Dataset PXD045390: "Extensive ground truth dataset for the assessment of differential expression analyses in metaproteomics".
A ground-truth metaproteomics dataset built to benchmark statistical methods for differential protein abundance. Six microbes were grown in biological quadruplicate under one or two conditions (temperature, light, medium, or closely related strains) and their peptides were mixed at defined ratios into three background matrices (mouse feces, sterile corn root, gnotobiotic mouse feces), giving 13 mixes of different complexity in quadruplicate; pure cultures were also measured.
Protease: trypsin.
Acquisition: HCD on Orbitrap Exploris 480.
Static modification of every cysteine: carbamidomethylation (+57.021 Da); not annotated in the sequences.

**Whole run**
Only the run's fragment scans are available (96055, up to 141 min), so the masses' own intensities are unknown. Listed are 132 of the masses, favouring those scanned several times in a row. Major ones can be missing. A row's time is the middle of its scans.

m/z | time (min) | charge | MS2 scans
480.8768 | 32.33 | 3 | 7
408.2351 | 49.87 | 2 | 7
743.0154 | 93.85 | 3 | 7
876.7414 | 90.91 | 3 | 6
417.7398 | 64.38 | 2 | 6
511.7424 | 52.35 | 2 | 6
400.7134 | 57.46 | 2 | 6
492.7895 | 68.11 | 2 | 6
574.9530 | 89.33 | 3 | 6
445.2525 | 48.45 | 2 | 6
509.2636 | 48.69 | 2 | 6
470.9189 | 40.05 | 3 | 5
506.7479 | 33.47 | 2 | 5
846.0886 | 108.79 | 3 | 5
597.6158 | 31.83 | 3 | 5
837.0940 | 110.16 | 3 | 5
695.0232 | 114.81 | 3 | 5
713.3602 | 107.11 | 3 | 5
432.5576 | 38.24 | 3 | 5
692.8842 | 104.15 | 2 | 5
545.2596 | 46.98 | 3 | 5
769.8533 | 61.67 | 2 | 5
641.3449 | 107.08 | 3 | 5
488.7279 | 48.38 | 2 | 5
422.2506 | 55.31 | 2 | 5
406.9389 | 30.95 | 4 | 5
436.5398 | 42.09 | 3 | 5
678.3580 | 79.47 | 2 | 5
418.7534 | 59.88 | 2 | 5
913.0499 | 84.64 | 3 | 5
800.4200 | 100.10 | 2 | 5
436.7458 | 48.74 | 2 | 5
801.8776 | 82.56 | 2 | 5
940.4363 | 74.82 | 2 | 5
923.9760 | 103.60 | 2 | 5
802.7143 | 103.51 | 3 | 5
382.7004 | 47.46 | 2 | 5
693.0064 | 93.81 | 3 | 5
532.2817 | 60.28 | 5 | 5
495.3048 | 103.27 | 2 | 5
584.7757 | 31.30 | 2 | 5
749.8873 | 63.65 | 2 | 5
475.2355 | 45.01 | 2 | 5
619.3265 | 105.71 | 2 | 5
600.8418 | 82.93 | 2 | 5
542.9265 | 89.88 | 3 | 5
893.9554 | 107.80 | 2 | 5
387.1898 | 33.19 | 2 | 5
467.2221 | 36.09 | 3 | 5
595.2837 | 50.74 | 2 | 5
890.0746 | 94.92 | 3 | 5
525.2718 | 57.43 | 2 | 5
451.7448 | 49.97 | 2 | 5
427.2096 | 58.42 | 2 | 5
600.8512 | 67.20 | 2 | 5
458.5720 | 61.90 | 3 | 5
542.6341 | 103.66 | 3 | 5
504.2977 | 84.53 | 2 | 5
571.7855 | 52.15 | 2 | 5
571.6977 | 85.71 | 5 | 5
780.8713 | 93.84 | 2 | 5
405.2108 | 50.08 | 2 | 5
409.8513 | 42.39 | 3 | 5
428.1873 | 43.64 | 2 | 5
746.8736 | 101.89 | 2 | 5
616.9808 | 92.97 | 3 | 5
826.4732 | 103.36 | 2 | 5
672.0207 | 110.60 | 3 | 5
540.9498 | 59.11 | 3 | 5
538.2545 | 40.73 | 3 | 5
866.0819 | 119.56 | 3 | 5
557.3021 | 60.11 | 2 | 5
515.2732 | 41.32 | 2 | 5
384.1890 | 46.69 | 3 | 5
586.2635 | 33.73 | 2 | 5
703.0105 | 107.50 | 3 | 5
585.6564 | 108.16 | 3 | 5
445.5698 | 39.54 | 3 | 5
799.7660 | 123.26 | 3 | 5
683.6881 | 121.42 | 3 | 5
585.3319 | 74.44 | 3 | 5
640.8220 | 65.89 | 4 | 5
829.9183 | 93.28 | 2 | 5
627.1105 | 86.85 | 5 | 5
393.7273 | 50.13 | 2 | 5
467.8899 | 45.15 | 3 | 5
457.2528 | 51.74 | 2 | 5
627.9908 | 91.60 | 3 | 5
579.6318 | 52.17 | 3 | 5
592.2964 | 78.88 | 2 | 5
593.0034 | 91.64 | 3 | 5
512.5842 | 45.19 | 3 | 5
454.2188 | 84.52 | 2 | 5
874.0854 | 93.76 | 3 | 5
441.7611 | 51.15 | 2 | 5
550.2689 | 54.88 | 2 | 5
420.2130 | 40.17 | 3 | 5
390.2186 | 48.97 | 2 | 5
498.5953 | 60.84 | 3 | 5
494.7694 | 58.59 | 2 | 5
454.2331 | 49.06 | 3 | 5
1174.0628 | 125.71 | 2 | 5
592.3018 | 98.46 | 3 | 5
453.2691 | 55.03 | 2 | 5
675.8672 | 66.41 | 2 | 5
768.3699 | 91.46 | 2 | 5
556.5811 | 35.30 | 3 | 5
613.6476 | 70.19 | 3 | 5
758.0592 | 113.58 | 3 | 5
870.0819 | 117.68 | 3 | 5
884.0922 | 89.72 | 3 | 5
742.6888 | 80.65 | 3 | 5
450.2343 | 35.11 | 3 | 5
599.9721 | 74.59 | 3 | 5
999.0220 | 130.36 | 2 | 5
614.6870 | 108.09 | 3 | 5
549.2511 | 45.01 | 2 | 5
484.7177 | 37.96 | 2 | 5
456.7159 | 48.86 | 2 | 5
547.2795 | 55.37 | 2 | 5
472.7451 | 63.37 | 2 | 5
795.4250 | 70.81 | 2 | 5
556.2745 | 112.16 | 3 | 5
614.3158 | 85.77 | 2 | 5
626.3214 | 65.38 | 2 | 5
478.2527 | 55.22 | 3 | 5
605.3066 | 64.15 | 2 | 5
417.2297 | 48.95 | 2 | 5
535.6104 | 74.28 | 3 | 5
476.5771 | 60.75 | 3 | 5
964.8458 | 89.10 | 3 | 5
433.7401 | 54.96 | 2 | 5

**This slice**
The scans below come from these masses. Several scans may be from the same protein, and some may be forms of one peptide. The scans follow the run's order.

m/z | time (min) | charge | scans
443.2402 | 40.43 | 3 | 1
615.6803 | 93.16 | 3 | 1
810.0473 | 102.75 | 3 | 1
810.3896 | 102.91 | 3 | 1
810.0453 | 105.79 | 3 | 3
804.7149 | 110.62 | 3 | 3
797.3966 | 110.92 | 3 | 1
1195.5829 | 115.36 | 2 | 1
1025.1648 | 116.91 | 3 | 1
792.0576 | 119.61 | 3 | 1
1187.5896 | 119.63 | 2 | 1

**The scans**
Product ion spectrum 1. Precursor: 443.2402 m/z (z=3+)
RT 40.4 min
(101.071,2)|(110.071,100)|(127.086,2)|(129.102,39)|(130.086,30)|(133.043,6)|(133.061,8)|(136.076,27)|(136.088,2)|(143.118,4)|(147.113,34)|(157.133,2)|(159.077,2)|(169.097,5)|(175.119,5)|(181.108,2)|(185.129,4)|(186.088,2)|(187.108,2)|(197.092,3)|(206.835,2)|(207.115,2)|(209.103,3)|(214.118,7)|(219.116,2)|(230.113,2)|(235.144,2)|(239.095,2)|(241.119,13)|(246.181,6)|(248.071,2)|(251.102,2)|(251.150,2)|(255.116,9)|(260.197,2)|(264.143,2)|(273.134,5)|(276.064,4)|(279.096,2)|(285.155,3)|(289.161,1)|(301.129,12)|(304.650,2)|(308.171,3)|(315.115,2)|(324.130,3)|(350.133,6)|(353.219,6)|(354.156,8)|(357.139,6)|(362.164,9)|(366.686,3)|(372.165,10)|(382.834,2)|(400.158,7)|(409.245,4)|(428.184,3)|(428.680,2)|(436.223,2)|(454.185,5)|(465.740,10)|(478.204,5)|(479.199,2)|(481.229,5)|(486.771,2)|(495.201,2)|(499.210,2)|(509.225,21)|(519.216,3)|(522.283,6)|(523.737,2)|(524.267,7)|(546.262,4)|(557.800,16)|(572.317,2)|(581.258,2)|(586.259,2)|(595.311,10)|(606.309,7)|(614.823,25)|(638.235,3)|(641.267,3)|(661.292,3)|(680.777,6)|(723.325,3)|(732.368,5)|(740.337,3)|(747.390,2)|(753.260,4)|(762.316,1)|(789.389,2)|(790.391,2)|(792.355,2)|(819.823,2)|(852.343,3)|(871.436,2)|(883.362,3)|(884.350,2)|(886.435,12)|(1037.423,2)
Interpreted peaks: 175.119 -> y1 | 289.161 -> y2 | 546.262 -> y4 | 661.292 -> y5 | 465.740 -> y7++ | 522.283 -> y8++ | 557.800 -> y9++ | 614.823 -> y10++ | 214.118 -> b2 | 285.155 -> b3 | 606.309 -> y10-NH3++ | 197.092 -> b2-NH3 | 101.071 -> immonium Q
Candidate: VNAIIRDEQNR
Reliability: 0.90

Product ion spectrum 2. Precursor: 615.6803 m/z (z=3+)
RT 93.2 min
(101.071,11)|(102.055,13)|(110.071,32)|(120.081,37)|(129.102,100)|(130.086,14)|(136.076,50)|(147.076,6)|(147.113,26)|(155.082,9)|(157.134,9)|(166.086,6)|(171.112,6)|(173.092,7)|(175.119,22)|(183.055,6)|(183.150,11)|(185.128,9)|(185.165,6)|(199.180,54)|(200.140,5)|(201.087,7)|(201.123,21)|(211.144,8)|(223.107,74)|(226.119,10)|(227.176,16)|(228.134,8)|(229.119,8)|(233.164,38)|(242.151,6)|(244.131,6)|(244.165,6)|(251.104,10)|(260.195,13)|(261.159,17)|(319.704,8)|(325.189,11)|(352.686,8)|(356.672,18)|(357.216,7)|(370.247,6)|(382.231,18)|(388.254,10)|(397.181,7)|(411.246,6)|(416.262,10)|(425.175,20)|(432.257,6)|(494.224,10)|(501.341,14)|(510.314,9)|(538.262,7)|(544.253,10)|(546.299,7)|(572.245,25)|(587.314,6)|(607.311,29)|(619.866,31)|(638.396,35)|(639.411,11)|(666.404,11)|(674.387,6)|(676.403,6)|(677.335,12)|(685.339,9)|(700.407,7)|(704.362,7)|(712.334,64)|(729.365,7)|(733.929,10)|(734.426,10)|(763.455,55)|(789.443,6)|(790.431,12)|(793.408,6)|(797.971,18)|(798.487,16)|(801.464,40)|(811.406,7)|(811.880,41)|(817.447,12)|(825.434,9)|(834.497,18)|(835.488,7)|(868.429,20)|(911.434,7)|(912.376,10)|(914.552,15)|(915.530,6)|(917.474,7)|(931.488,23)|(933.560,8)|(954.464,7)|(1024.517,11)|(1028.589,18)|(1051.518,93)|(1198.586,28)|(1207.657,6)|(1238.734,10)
Interpreted peaks: 147.113 -> y1 | 260.195 -> y2 | 388.254 -> y3 | 501.341 -> y4 | 638.396 -> y5 | 319.704 -> y5++ | 801.464 -> y6 | 914.552 -> y7 | 1028.589 -> y8 | 1238.734 -> y10 | 619.866 -> y10++ | 676.403 -> y11++ | 733.929 -> y12++ | 797.971 -> y13++ | 251.104 -> b2 | 494.224 -> b4 | 607.311 -> b5 | 704.362 -> b6 | 352.686 -> b6++ | 817.447 -> b7 | 931.488 -> b8 | 1207.657 -> b10 | 129.102 -> y1-H2O | 130.086 -> y1-NH3 | 370.247 -> y3-H2O | 789.443 -> y13-NH3++ | 223.107 -> a2 | 325.189 -> int PLN | 357.216 -> int KDL | 101.071 -> immonium Q | 110.071 -> immonium H | 136.076 -> immonium Y | 734.426 -> y12++ 13C
Candidate: SYKDLPLNLYHIQLK
Reliability: 0.99

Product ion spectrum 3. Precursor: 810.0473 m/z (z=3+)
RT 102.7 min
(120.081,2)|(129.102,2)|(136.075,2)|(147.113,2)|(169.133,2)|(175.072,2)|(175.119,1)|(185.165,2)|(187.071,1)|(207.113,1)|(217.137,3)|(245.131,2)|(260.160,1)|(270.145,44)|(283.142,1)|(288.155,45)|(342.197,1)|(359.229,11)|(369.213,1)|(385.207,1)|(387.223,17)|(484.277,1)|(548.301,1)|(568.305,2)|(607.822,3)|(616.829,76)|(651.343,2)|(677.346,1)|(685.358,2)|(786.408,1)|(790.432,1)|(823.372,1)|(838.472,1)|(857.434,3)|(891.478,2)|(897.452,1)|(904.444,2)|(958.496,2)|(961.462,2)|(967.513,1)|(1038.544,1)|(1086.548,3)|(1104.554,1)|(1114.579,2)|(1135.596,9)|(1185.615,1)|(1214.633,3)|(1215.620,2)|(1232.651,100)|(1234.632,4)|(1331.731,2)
Interpreted peaks: 175.119 -> y1 | 651.343 -> y5 | 897.452 -> y7 | 904.444 -> b7 | 961.462 -> b8 | 120.081 -> immonium F | 136.075 -> immonium Y
Candidate: QDRPMLYGPTNEEM(ox)VTDIFR
Reliability: 0.90
Probably co-isolated: SSLVPPFTLETATQK (2+, m/z 809.94): 147.113 -> y1 | 175.072 -> b2 | 288.155 -> b3 | 387.223 -> b4 | 484.277 -> b5 | 548.301 -> y5 | 677.346 -> y6 | 790.432 -> y7 | 891.478 -> y8 | 1038.544 -> y9 | 1135.596 -> y10 | 1232.651 -> y11 | 1331.731 -> y12

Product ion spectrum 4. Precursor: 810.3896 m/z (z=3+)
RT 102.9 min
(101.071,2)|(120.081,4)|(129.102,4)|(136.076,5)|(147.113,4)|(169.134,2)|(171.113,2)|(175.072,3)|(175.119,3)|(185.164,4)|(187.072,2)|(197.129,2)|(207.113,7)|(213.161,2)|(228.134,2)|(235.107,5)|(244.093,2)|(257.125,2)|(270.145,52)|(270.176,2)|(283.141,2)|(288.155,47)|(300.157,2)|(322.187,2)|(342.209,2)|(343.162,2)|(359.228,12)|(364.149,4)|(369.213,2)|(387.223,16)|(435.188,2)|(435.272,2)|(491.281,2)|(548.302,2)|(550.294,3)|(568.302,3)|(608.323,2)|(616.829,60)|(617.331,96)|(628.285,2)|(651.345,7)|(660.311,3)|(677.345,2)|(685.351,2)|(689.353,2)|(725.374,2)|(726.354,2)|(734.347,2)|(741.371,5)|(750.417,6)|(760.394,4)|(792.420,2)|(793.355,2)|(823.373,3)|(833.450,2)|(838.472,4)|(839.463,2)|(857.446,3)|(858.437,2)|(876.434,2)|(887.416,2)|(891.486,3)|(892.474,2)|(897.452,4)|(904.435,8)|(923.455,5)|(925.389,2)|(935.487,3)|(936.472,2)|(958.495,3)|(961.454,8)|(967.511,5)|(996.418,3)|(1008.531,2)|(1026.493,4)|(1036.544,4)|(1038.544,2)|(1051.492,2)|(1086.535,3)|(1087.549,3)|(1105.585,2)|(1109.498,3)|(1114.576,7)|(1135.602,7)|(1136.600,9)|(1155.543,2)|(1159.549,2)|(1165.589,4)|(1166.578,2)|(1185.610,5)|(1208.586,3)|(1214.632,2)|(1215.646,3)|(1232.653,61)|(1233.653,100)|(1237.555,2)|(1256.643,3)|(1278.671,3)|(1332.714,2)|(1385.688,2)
Interpreted peaks: 175.119 -> y1 | 322.187 -> y2 | 435.272 -> y3 | 550.294 -> y4 | 651.345 -> y5 | 750.417 -> y6 | 897.452 -> y7 | 1026.493 -> y8 | 1155.543 -> y9 | 734.347 -> y12++ | 244.093 -> b2 | 628.285 -> b5 | 741.371 -> b6 | 904.435 -> b7 | 961.454 -> b8 | 1159.549 -> b10 | 833.450 -> y7-CH4SO | 887.416 -> b7-NH3 | 101.071 -> a1 | 876.434 -> a7 | 120.081 -> immonium F | 136.076 -> immonium Y
Candidate: QDRPMLYGPTNEEM(ox)VTDIFR isolated at M+1
Reliability: 0.90

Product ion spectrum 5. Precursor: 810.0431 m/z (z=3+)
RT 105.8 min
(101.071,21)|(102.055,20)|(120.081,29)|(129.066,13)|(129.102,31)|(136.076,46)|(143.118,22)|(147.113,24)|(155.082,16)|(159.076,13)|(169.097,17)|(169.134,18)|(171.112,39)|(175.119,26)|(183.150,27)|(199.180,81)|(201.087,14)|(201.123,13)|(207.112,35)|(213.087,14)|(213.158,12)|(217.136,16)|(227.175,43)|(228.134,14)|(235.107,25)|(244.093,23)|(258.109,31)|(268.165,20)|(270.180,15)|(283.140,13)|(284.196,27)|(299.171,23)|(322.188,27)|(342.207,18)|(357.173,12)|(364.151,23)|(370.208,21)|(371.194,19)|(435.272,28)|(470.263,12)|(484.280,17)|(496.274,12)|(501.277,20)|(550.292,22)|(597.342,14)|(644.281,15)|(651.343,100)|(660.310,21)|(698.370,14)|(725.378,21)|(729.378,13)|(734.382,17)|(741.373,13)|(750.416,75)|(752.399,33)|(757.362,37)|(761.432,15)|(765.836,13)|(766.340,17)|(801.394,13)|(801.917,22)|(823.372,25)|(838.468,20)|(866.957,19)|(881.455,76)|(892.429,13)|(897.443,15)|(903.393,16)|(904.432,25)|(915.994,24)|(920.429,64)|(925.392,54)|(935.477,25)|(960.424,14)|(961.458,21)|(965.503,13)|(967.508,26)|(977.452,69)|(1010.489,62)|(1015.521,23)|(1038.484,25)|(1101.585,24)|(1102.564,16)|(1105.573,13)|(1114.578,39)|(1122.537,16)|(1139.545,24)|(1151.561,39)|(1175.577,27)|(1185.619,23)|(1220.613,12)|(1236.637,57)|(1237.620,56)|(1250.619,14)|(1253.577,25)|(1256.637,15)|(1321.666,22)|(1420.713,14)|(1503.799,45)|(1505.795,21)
Interpreted peaks: 175.119 -> y1 | 322.188 -> y2 | 435.272 -> y3 | 550.292 -> y4 | 651.343 -> y5 | 750.416 -> y6 | 881.455 -> y7 | 1010.489 -> y8 | 1139.545 -> y9 | 1253.577 -> y10 | 244.093 -> b2 | 644.281 -> b5 | 757.362 -> b6 | 920.429 -> b7 | 977.452 -> b8 | 903.393 -> b7-NH3 | 960.424 -> b8-NH3 | 765.836 -> b13-NH3++ | 101.071 -> a1 | 892.429 -> a7 | 102.055 -> immonium E | 120.081 -> immonium F | 136.076 -> immonium Y | 766.340 -> b13-NH3++ 13C
Candidate: QDRPM(ox)LYGPTNEEMVTDIFR
Reliability: 0.99
Probably co-isolated: LLGAELVEVPAVPYKNPNNYVK (3+, m/z 809.78): 147.113 -> y1 | 227.175 -> b2 | 284.196 -> b3 | 484.280 -> b5 | 734.382 -> y6 | 1236.637 -> y10 | 1503.799 -> y13

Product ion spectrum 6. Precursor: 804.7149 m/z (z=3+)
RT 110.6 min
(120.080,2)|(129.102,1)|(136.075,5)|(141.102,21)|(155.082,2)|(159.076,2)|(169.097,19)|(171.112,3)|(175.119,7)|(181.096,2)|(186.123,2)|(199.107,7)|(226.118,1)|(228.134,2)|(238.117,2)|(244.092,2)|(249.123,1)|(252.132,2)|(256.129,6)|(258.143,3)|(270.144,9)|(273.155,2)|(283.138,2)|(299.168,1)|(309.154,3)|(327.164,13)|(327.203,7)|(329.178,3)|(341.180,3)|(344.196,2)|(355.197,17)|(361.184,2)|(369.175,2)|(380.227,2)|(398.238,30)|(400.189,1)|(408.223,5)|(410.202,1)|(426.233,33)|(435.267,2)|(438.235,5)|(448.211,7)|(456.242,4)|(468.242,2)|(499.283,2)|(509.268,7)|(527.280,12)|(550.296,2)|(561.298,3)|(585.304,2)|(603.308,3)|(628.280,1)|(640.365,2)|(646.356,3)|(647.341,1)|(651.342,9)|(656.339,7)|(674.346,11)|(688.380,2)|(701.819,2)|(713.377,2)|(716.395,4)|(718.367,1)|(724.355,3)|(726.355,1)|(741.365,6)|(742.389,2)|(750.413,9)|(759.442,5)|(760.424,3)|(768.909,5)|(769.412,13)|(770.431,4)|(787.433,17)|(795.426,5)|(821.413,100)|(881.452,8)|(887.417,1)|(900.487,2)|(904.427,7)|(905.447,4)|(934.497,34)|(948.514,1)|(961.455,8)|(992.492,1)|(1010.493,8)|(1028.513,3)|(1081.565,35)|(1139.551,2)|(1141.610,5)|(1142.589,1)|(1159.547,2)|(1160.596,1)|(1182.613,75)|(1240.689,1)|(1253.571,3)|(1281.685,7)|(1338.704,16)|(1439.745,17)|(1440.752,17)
Against scan 5, this peptide measures about 15.98 Da lighter. The peaks in common include that scan's y3, y4, y5, y6, y7, y8, y9 and y10. Moved by the same mass: that scan's b6 to 741.365, b7 to 904.427, b8 to 961.455.
Interpreted peaks: 175.119 -> y1 | 435.267 -> y3 | 550.296 -> y4 | 651.342 -> y5 | 750.413 -> y6 | 881.452 -> y7 | 1010.493 -> y8 | 1139.551 -> y9 | 1253.571 -> y10 | 726.355 -> y12++ | 244.092 -> b2 | 400.189 -> b3 | 249.123 -> b4++ | 628.280 -> b5 | 741.365 -> b6 | 904.427 -> b7 | 961.455 -> b8 | 1159.547 -> b10 | 701.819 -> b12++ | 992.492 -> y8-H2O | 724.355 -> b6-NH3 | 887.417 -> b7-NH3 | 120.080 -> immonium F | 136.075 -> immonium Y
Candidate: QDRPMLYGPTNEEMVTDIFR
Reliability: 0.90
Probably co-isolated: APTGVTFLPYLSGER (2+, m/z 804.43): 169.097 -> b2 | 270.144 -> b3 | 327.164 -> b4 | 361.184 -> y3 | 426.233 -> b5 | 448.211 -> y4 | 527.280 -> b6 | 561.298 -> y5 | 674.346 -> b7 | 787.433 -> b8 | 821.413 -> y7 | 934.497 -> y8 | 1081.565 -> y9 | 1182.613 -> y10 | 1338.704 -> y12 | 1439.745 -> y13

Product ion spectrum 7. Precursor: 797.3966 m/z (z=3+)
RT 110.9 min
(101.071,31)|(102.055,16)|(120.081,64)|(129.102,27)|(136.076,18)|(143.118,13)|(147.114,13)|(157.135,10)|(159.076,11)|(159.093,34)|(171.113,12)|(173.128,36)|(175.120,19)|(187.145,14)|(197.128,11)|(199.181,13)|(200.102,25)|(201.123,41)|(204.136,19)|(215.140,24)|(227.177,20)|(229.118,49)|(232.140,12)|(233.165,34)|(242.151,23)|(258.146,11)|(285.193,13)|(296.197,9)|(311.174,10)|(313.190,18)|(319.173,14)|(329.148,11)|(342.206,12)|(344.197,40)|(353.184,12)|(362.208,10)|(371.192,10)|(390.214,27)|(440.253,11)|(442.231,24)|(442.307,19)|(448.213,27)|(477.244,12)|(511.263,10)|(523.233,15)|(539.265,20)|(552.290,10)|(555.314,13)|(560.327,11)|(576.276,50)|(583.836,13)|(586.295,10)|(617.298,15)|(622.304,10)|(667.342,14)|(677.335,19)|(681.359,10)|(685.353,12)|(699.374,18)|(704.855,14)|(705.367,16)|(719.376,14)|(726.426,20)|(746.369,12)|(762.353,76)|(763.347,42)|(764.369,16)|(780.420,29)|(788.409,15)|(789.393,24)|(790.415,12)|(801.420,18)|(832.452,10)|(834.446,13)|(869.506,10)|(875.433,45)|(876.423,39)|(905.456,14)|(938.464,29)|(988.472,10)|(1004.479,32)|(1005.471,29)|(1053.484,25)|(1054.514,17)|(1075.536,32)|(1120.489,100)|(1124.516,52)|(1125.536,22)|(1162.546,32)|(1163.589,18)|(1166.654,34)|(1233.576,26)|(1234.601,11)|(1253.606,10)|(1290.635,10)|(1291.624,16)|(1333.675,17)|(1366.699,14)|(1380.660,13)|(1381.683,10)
Interpreted peaks: 175.120 -> y1 | 232.140 -> y2 | 319.173 -> y3 | 448.213 -> y4 | 576.276 -> y5 | 762.353 -> y6 | 875.433 -> y7 | 1004.479 -> y8 | 1075.536 -> y9 | 1162.546 -> y10 | 200.102 -> b3 | 313.190 -> b4 | 442.231 -> b5 | 555.314 -> b6 | 789.393 -> b8 | 101.071 -> a2 | 285.193 -> a4 | 242.151 -> int GAI | 371.192 -> int GAIE | 440.253 -> int PTLQ | 102.055 -> immonium E | 159.093 -> immonium W
Candidate: AGAIELSM(ox)PTLQSAELWQESGR
Reliability: 0.99

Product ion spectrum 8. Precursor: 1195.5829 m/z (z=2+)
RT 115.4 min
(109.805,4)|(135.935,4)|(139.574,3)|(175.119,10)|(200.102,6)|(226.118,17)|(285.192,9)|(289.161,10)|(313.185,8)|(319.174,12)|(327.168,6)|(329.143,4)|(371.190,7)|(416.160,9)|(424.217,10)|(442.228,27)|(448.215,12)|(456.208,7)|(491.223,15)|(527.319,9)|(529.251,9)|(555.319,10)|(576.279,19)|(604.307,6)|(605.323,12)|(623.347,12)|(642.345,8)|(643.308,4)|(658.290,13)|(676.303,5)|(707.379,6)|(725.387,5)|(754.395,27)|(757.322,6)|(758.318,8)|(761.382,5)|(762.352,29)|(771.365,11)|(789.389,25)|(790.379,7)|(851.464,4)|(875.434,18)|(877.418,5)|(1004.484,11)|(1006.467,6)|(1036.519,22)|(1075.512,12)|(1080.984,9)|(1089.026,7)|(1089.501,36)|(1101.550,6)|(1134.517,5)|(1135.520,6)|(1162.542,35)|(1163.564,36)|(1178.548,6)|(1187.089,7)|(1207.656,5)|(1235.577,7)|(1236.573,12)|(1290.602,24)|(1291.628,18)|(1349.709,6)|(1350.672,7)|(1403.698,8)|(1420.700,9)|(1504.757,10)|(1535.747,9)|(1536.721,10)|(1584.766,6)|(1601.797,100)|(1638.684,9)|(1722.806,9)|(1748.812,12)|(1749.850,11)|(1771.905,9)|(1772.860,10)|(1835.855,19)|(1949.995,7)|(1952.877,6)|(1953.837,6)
Same neutral mass as scan 7, in a different charge state, but 4 min later. The peaks in common include scan 7's y3, y4, y5, y6, y7, y8, y9 and y10.
Interpreted peaks: 175.119 -> y1 | 319.174 -> y3 | 448.215 -> y4 | 576.279 -> y5 | 762.352 -> y6 | 875.434 -> y7 | 1004.484 -> y8 | 1075.512 -> y9 | 1162.542 -> y10 | 1290.602 -> y11 | 1403.698 -> y12 | 1504.757 -> y13 | 1601.797 -> y14 | 1748.812 -> y15 | 1835.855 -> y16 | 200.102 -> b3 | 313.185 -> b4 | 442.228 -> b5 | 555.319 -> b6 | 642.345 -> b7 | 789.389 -> b8 | 1584.766 -> y14-NH3 | 424.217 -> b5-H2O | 725.387 -> b8-CH4SO | 771.365 -> b8-H2O | 285.192 -> a4 | 527.319 -> a6 | 761.382 -> a8 | 1187.089 -> parent-NH3++ | 371.190 -> int GAIE
Candidate: AGAIELSM(ox)PTLQSAELWQESGR
Reliability: 0.99
Probably co-isolated: HAISTIMPGQPMQMFESEEAAS (2+, m/z 1196.53): 623.347 -> b6 | 754.395 -> b7 | 1036.519 -> b10 | 1638.684 -> y15

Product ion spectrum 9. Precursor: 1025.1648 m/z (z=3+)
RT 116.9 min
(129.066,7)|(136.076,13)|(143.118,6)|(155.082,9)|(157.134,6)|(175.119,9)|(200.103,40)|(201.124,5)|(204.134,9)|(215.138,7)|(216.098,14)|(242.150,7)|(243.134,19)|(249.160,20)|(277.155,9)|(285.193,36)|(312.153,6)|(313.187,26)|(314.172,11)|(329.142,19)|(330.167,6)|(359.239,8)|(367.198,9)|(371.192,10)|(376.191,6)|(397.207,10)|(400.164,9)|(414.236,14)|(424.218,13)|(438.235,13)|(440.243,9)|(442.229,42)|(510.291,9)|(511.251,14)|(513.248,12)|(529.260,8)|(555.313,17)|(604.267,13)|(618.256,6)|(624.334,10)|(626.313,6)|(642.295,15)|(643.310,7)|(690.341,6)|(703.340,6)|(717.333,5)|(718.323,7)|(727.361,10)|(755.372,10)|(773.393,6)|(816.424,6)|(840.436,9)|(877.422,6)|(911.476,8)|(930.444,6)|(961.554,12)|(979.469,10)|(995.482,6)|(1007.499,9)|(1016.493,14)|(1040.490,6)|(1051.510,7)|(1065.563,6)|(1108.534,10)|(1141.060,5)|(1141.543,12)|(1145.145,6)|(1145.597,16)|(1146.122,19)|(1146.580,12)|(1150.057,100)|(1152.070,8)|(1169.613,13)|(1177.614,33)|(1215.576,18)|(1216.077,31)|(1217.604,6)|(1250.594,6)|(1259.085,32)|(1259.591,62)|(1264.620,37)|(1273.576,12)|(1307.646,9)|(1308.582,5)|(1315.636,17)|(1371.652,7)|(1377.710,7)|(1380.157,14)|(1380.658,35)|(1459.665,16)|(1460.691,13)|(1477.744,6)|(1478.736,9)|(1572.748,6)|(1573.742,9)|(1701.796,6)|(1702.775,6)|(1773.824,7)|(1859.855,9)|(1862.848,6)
Interpreted peaks: 204.134 -> y2 | 367.198 -> y3 | 438.235 -> y4 | 1016.493 -> y9 | 1273.576 -> y11 | 1459.665 -> y12 | 1572.748 -> y13 | 1701.796 -> y14 | 1859.855 -> y16 | 930.444 -> y16++ | 1150.057 -> y20++ | 1215.576 -> y21++ | 1259.085 -> y22++ | 1315.636 -> y23++ | 1380.157 -> y24++ | 129.066 -> b2 | 200.103 -> b3 | 313.187 -> b4 | 442.229 -> b5 | 555.313 -> b6 | 773.393 -> b8 | 1141.060 -> y20-H2O++ | 1141.543 -> y20-NH3++ | 1250.594 -> y22-NH3++ | 1371.652 -> y24-NH3++ | 424.218 -> b5-H2O | 624.334 -> b7-H2O | 755.372 -> b8-H2O | 285.193 -> a4 | 414.236 -> a5 | 242.150 -> int GAI | 314.172 -> int AIE | 330.167 -> int ELS | 371.192 -> int GAIE | 136.076 -> immonium Y | 1216.077 -> y21++ 13C | 1259.591 -> y22++ 13C | 1380.658 -> y24++ 13C | 1573.742 -> y13 13C
Candidate: AGAIELSMPTLQSAELWQESGRYDAYGK isolated at M+2
Reliability: 0.99

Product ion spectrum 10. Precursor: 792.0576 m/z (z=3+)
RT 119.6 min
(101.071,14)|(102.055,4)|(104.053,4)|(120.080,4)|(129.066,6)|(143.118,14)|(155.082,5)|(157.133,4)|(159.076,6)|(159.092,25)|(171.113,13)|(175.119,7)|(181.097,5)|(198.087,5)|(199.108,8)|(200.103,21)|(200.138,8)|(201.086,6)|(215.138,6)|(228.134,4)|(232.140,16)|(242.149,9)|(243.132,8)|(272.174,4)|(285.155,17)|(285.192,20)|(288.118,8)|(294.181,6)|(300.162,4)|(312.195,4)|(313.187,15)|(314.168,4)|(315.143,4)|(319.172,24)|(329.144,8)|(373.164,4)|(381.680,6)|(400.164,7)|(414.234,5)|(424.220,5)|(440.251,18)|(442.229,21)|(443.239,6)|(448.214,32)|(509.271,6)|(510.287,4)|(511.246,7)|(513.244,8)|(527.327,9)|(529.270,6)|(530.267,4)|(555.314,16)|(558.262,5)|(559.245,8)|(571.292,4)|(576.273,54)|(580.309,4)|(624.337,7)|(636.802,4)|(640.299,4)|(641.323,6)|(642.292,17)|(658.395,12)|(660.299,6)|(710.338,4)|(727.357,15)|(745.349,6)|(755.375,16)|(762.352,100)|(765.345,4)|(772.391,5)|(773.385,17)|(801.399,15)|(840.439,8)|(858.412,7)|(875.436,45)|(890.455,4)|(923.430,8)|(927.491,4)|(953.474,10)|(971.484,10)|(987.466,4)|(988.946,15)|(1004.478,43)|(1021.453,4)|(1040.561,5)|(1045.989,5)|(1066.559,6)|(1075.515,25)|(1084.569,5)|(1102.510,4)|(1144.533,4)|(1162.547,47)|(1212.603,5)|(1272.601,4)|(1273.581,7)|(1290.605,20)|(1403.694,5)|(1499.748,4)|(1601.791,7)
Compared with scan 8, the neutral mass is about 16.00 Da lighter. Shared peaks include that scan's y6, y7, y8, y9, y10, y11, y12 and y14. Moved by the same mass: that scan's b8 to 773.385.
Interpreted peaks: 175.119 -> y1 | 232.140 -> y2 | 319.172 -> y3 | 448.214 -> y4 | 576.273 -> y5 | 762.352 -> y6 | 381.680 -> y6++ | 875.436 -> y7 | 1004.478 -> y8 | 1075.515 -> y9 | 1162.547 -> y10 | 1290.605 -> y11 | 1403.694 -> y12 | 1601.791 -> y14 | 801.399 -> y14++ | 129.066 -> b2 | 200.103 -> b3 | 313.187 -> b4 | 442.229 -> b5 | 555.314 -> b6 | 773.385 -> b8 | 971.484 -> b10 | 1084.569 -> b11 | 1499.748 -> b15 | 558.262 -> y5-H2O | 559.245 -> y5-NH3 | 373.164 -> y6-NH3++ | 858.412 -> y7-NH3 | 1144.533 -> y10-H2O | 1272.601 -> y11-H2O | 1273.581 -> y11-NH3 | 636.802 -> y11-H2O++ | 424.220 -> b5-H2O | 624.337 -> b7-H2O | 755.375 -> b8-H2O | 953.474 -> b10-H2O | 1066.559 -> b11-H2O | 101.071 -> a2 | 285.192 -> a4 | 414.234 -> a5 | 159.076 -> int SA | 171.113 -> int PT-CO | 181.097 -> int PT-H2O | 199.108 -> int PT | 201.086 -> int AE | 215.138 -> int TL | 242.149 -> int LQ | 243.132 -> int IE | 288.118 -> int SAE | 314.168 -> int AIE | 315.143 -> int WQ | 440.251 -> int PTLQ | 102.055 -> immonium E | 104.053 -> immonium M | 159.092 -> immonium W
Candidate: AGAIELSMPTLQSAELWQESGR
Reliability: 0.99

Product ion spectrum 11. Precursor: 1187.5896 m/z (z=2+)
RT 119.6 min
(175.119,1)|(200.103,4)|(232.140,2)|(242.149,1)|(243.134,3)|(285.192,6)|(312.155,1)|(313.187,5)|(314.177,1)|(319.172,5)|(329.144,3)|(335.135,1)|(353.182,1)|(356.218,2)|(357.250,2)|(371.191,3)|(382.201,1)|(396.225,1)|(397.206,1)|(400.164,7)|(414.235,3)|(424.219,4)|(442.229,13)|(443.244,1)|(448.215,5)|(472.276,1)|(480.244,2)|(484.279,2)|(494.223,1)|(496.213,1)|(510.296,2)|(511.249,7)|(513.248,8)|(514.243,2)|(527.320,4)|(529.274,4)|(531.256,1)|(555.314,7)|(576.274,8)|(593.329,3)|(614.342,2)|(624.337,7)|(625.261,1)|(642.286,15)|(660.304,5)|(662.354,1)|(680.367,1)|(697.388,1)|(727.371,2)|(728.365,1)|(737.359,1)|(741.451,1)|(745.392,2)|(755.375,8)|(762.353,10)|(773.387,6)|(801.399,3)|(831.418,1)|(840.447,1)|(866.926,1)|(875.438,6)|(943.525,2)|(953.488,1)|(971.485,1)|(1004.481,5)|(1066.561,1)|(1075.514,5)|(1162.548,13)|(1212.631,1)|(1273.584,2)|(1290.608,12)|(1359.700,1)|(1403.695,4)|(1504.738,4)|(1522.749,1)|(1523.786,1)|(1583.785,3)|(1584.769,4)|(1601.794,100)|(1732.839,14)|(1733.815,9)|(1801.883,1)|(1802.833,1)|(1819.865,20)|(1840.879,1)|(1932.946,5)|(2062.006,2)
The same neutral mass as scan 10, at another charge and at about the same time. Recurring here: scan 10's y7, y8, y9, y10, y11, y12, y14 and y14++.
Interpreted peaks: 175.119 -> y1 | 232.140 -> y2 | 319.172 -> y3 | 448.215 -> y4 | 576.274 -> y5 | 762.353 -> y6 | 875.438 -> y7 | 1004.481 -> y8 | 1075.514 -> y9 | 1162.548 -> y10 | 1290.608 -> y11 | 1403.695 -> y12 | 1504.738 -> y13 | 1601.794 -> y14 | 801.399 -> y14++ | 1732.839 -> y15 | 866.926 -> y15++ | 1819.865 -> y16 | 1932.946 -> y17 | 2062.006 -> y18 | 200.103 -> b3 | 313.187 -> b4 | 442.229 -> b5 | 555.314 -> b6 | 773.387 -> b8 | 971.485 -> b10 | 1212.631 -> b12 | 1273.584 -> y11-NH3 | 1583.785 -> y14-H2O | 1584.769 -> y14-NH3 | 1802.833 -> y16-NH3 | 424.219 -> b5-H2O | 624.337 -> b7-H2O | 755.375 -> b8-H2O | 1066.561 -> b11-H2O | 285.192 -> a4 | 414.235 -> a5 | 527.320 -> a6 | 745.392 -> a8 | 242.149 -> int LQ | 243.134 -> int IE | 356.218 -> int IEL | 371.191 -> int GAIE
Candidate: AGAIELSMPTLQSAELWQESGR
Reliability: 0.99

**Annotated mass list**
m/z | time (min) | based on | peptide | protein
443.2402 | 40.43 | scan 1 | VNAIIRDEQNR | proS
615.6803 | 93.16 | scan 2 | SYKDLPLNLYHIQLK | proS
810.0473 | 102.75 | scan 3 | QDRPMLYGPTNEEM(ox)VTDIFR | proS
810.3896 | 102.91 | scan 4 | QDRPMLYGPTNEEM(ox)VTDIFR isolated at M+1 | proS
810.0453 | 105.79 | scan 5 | QDRPM(ox)LYGPTNEEMVTDIFR | proS
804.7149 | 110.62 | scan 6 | QDRPMLYGPTNEEMVTDIFR | proS
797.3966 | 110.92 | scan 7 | AGAIELSM(ox)PTLQSAELWQESGR | proS
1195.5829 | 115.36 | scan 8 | AGAIELSM(ox)PTLQSAELWQESGR | proS
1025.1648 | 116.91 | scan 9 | AGAIELSMPTLQSAELWQESGRYDAYGK isolated at M+2 | proS
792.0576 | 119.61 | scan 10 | AGAIELSMPTLQSAELWQESGR | proS
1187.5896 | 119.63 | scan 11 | AGAIELSMPTLQSAELWQESGR | proS

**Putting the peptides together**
- Scans 1, 2, 3, 4, 5, 6, 7, 8, 9, 10 and 11: 5 peptides of Proline--tRNA ligase (proS, Q1MIJ6, Rhizobium johnstonii). These scans cover residues 53-91, 100-119 and 124-138 of its 440 residues.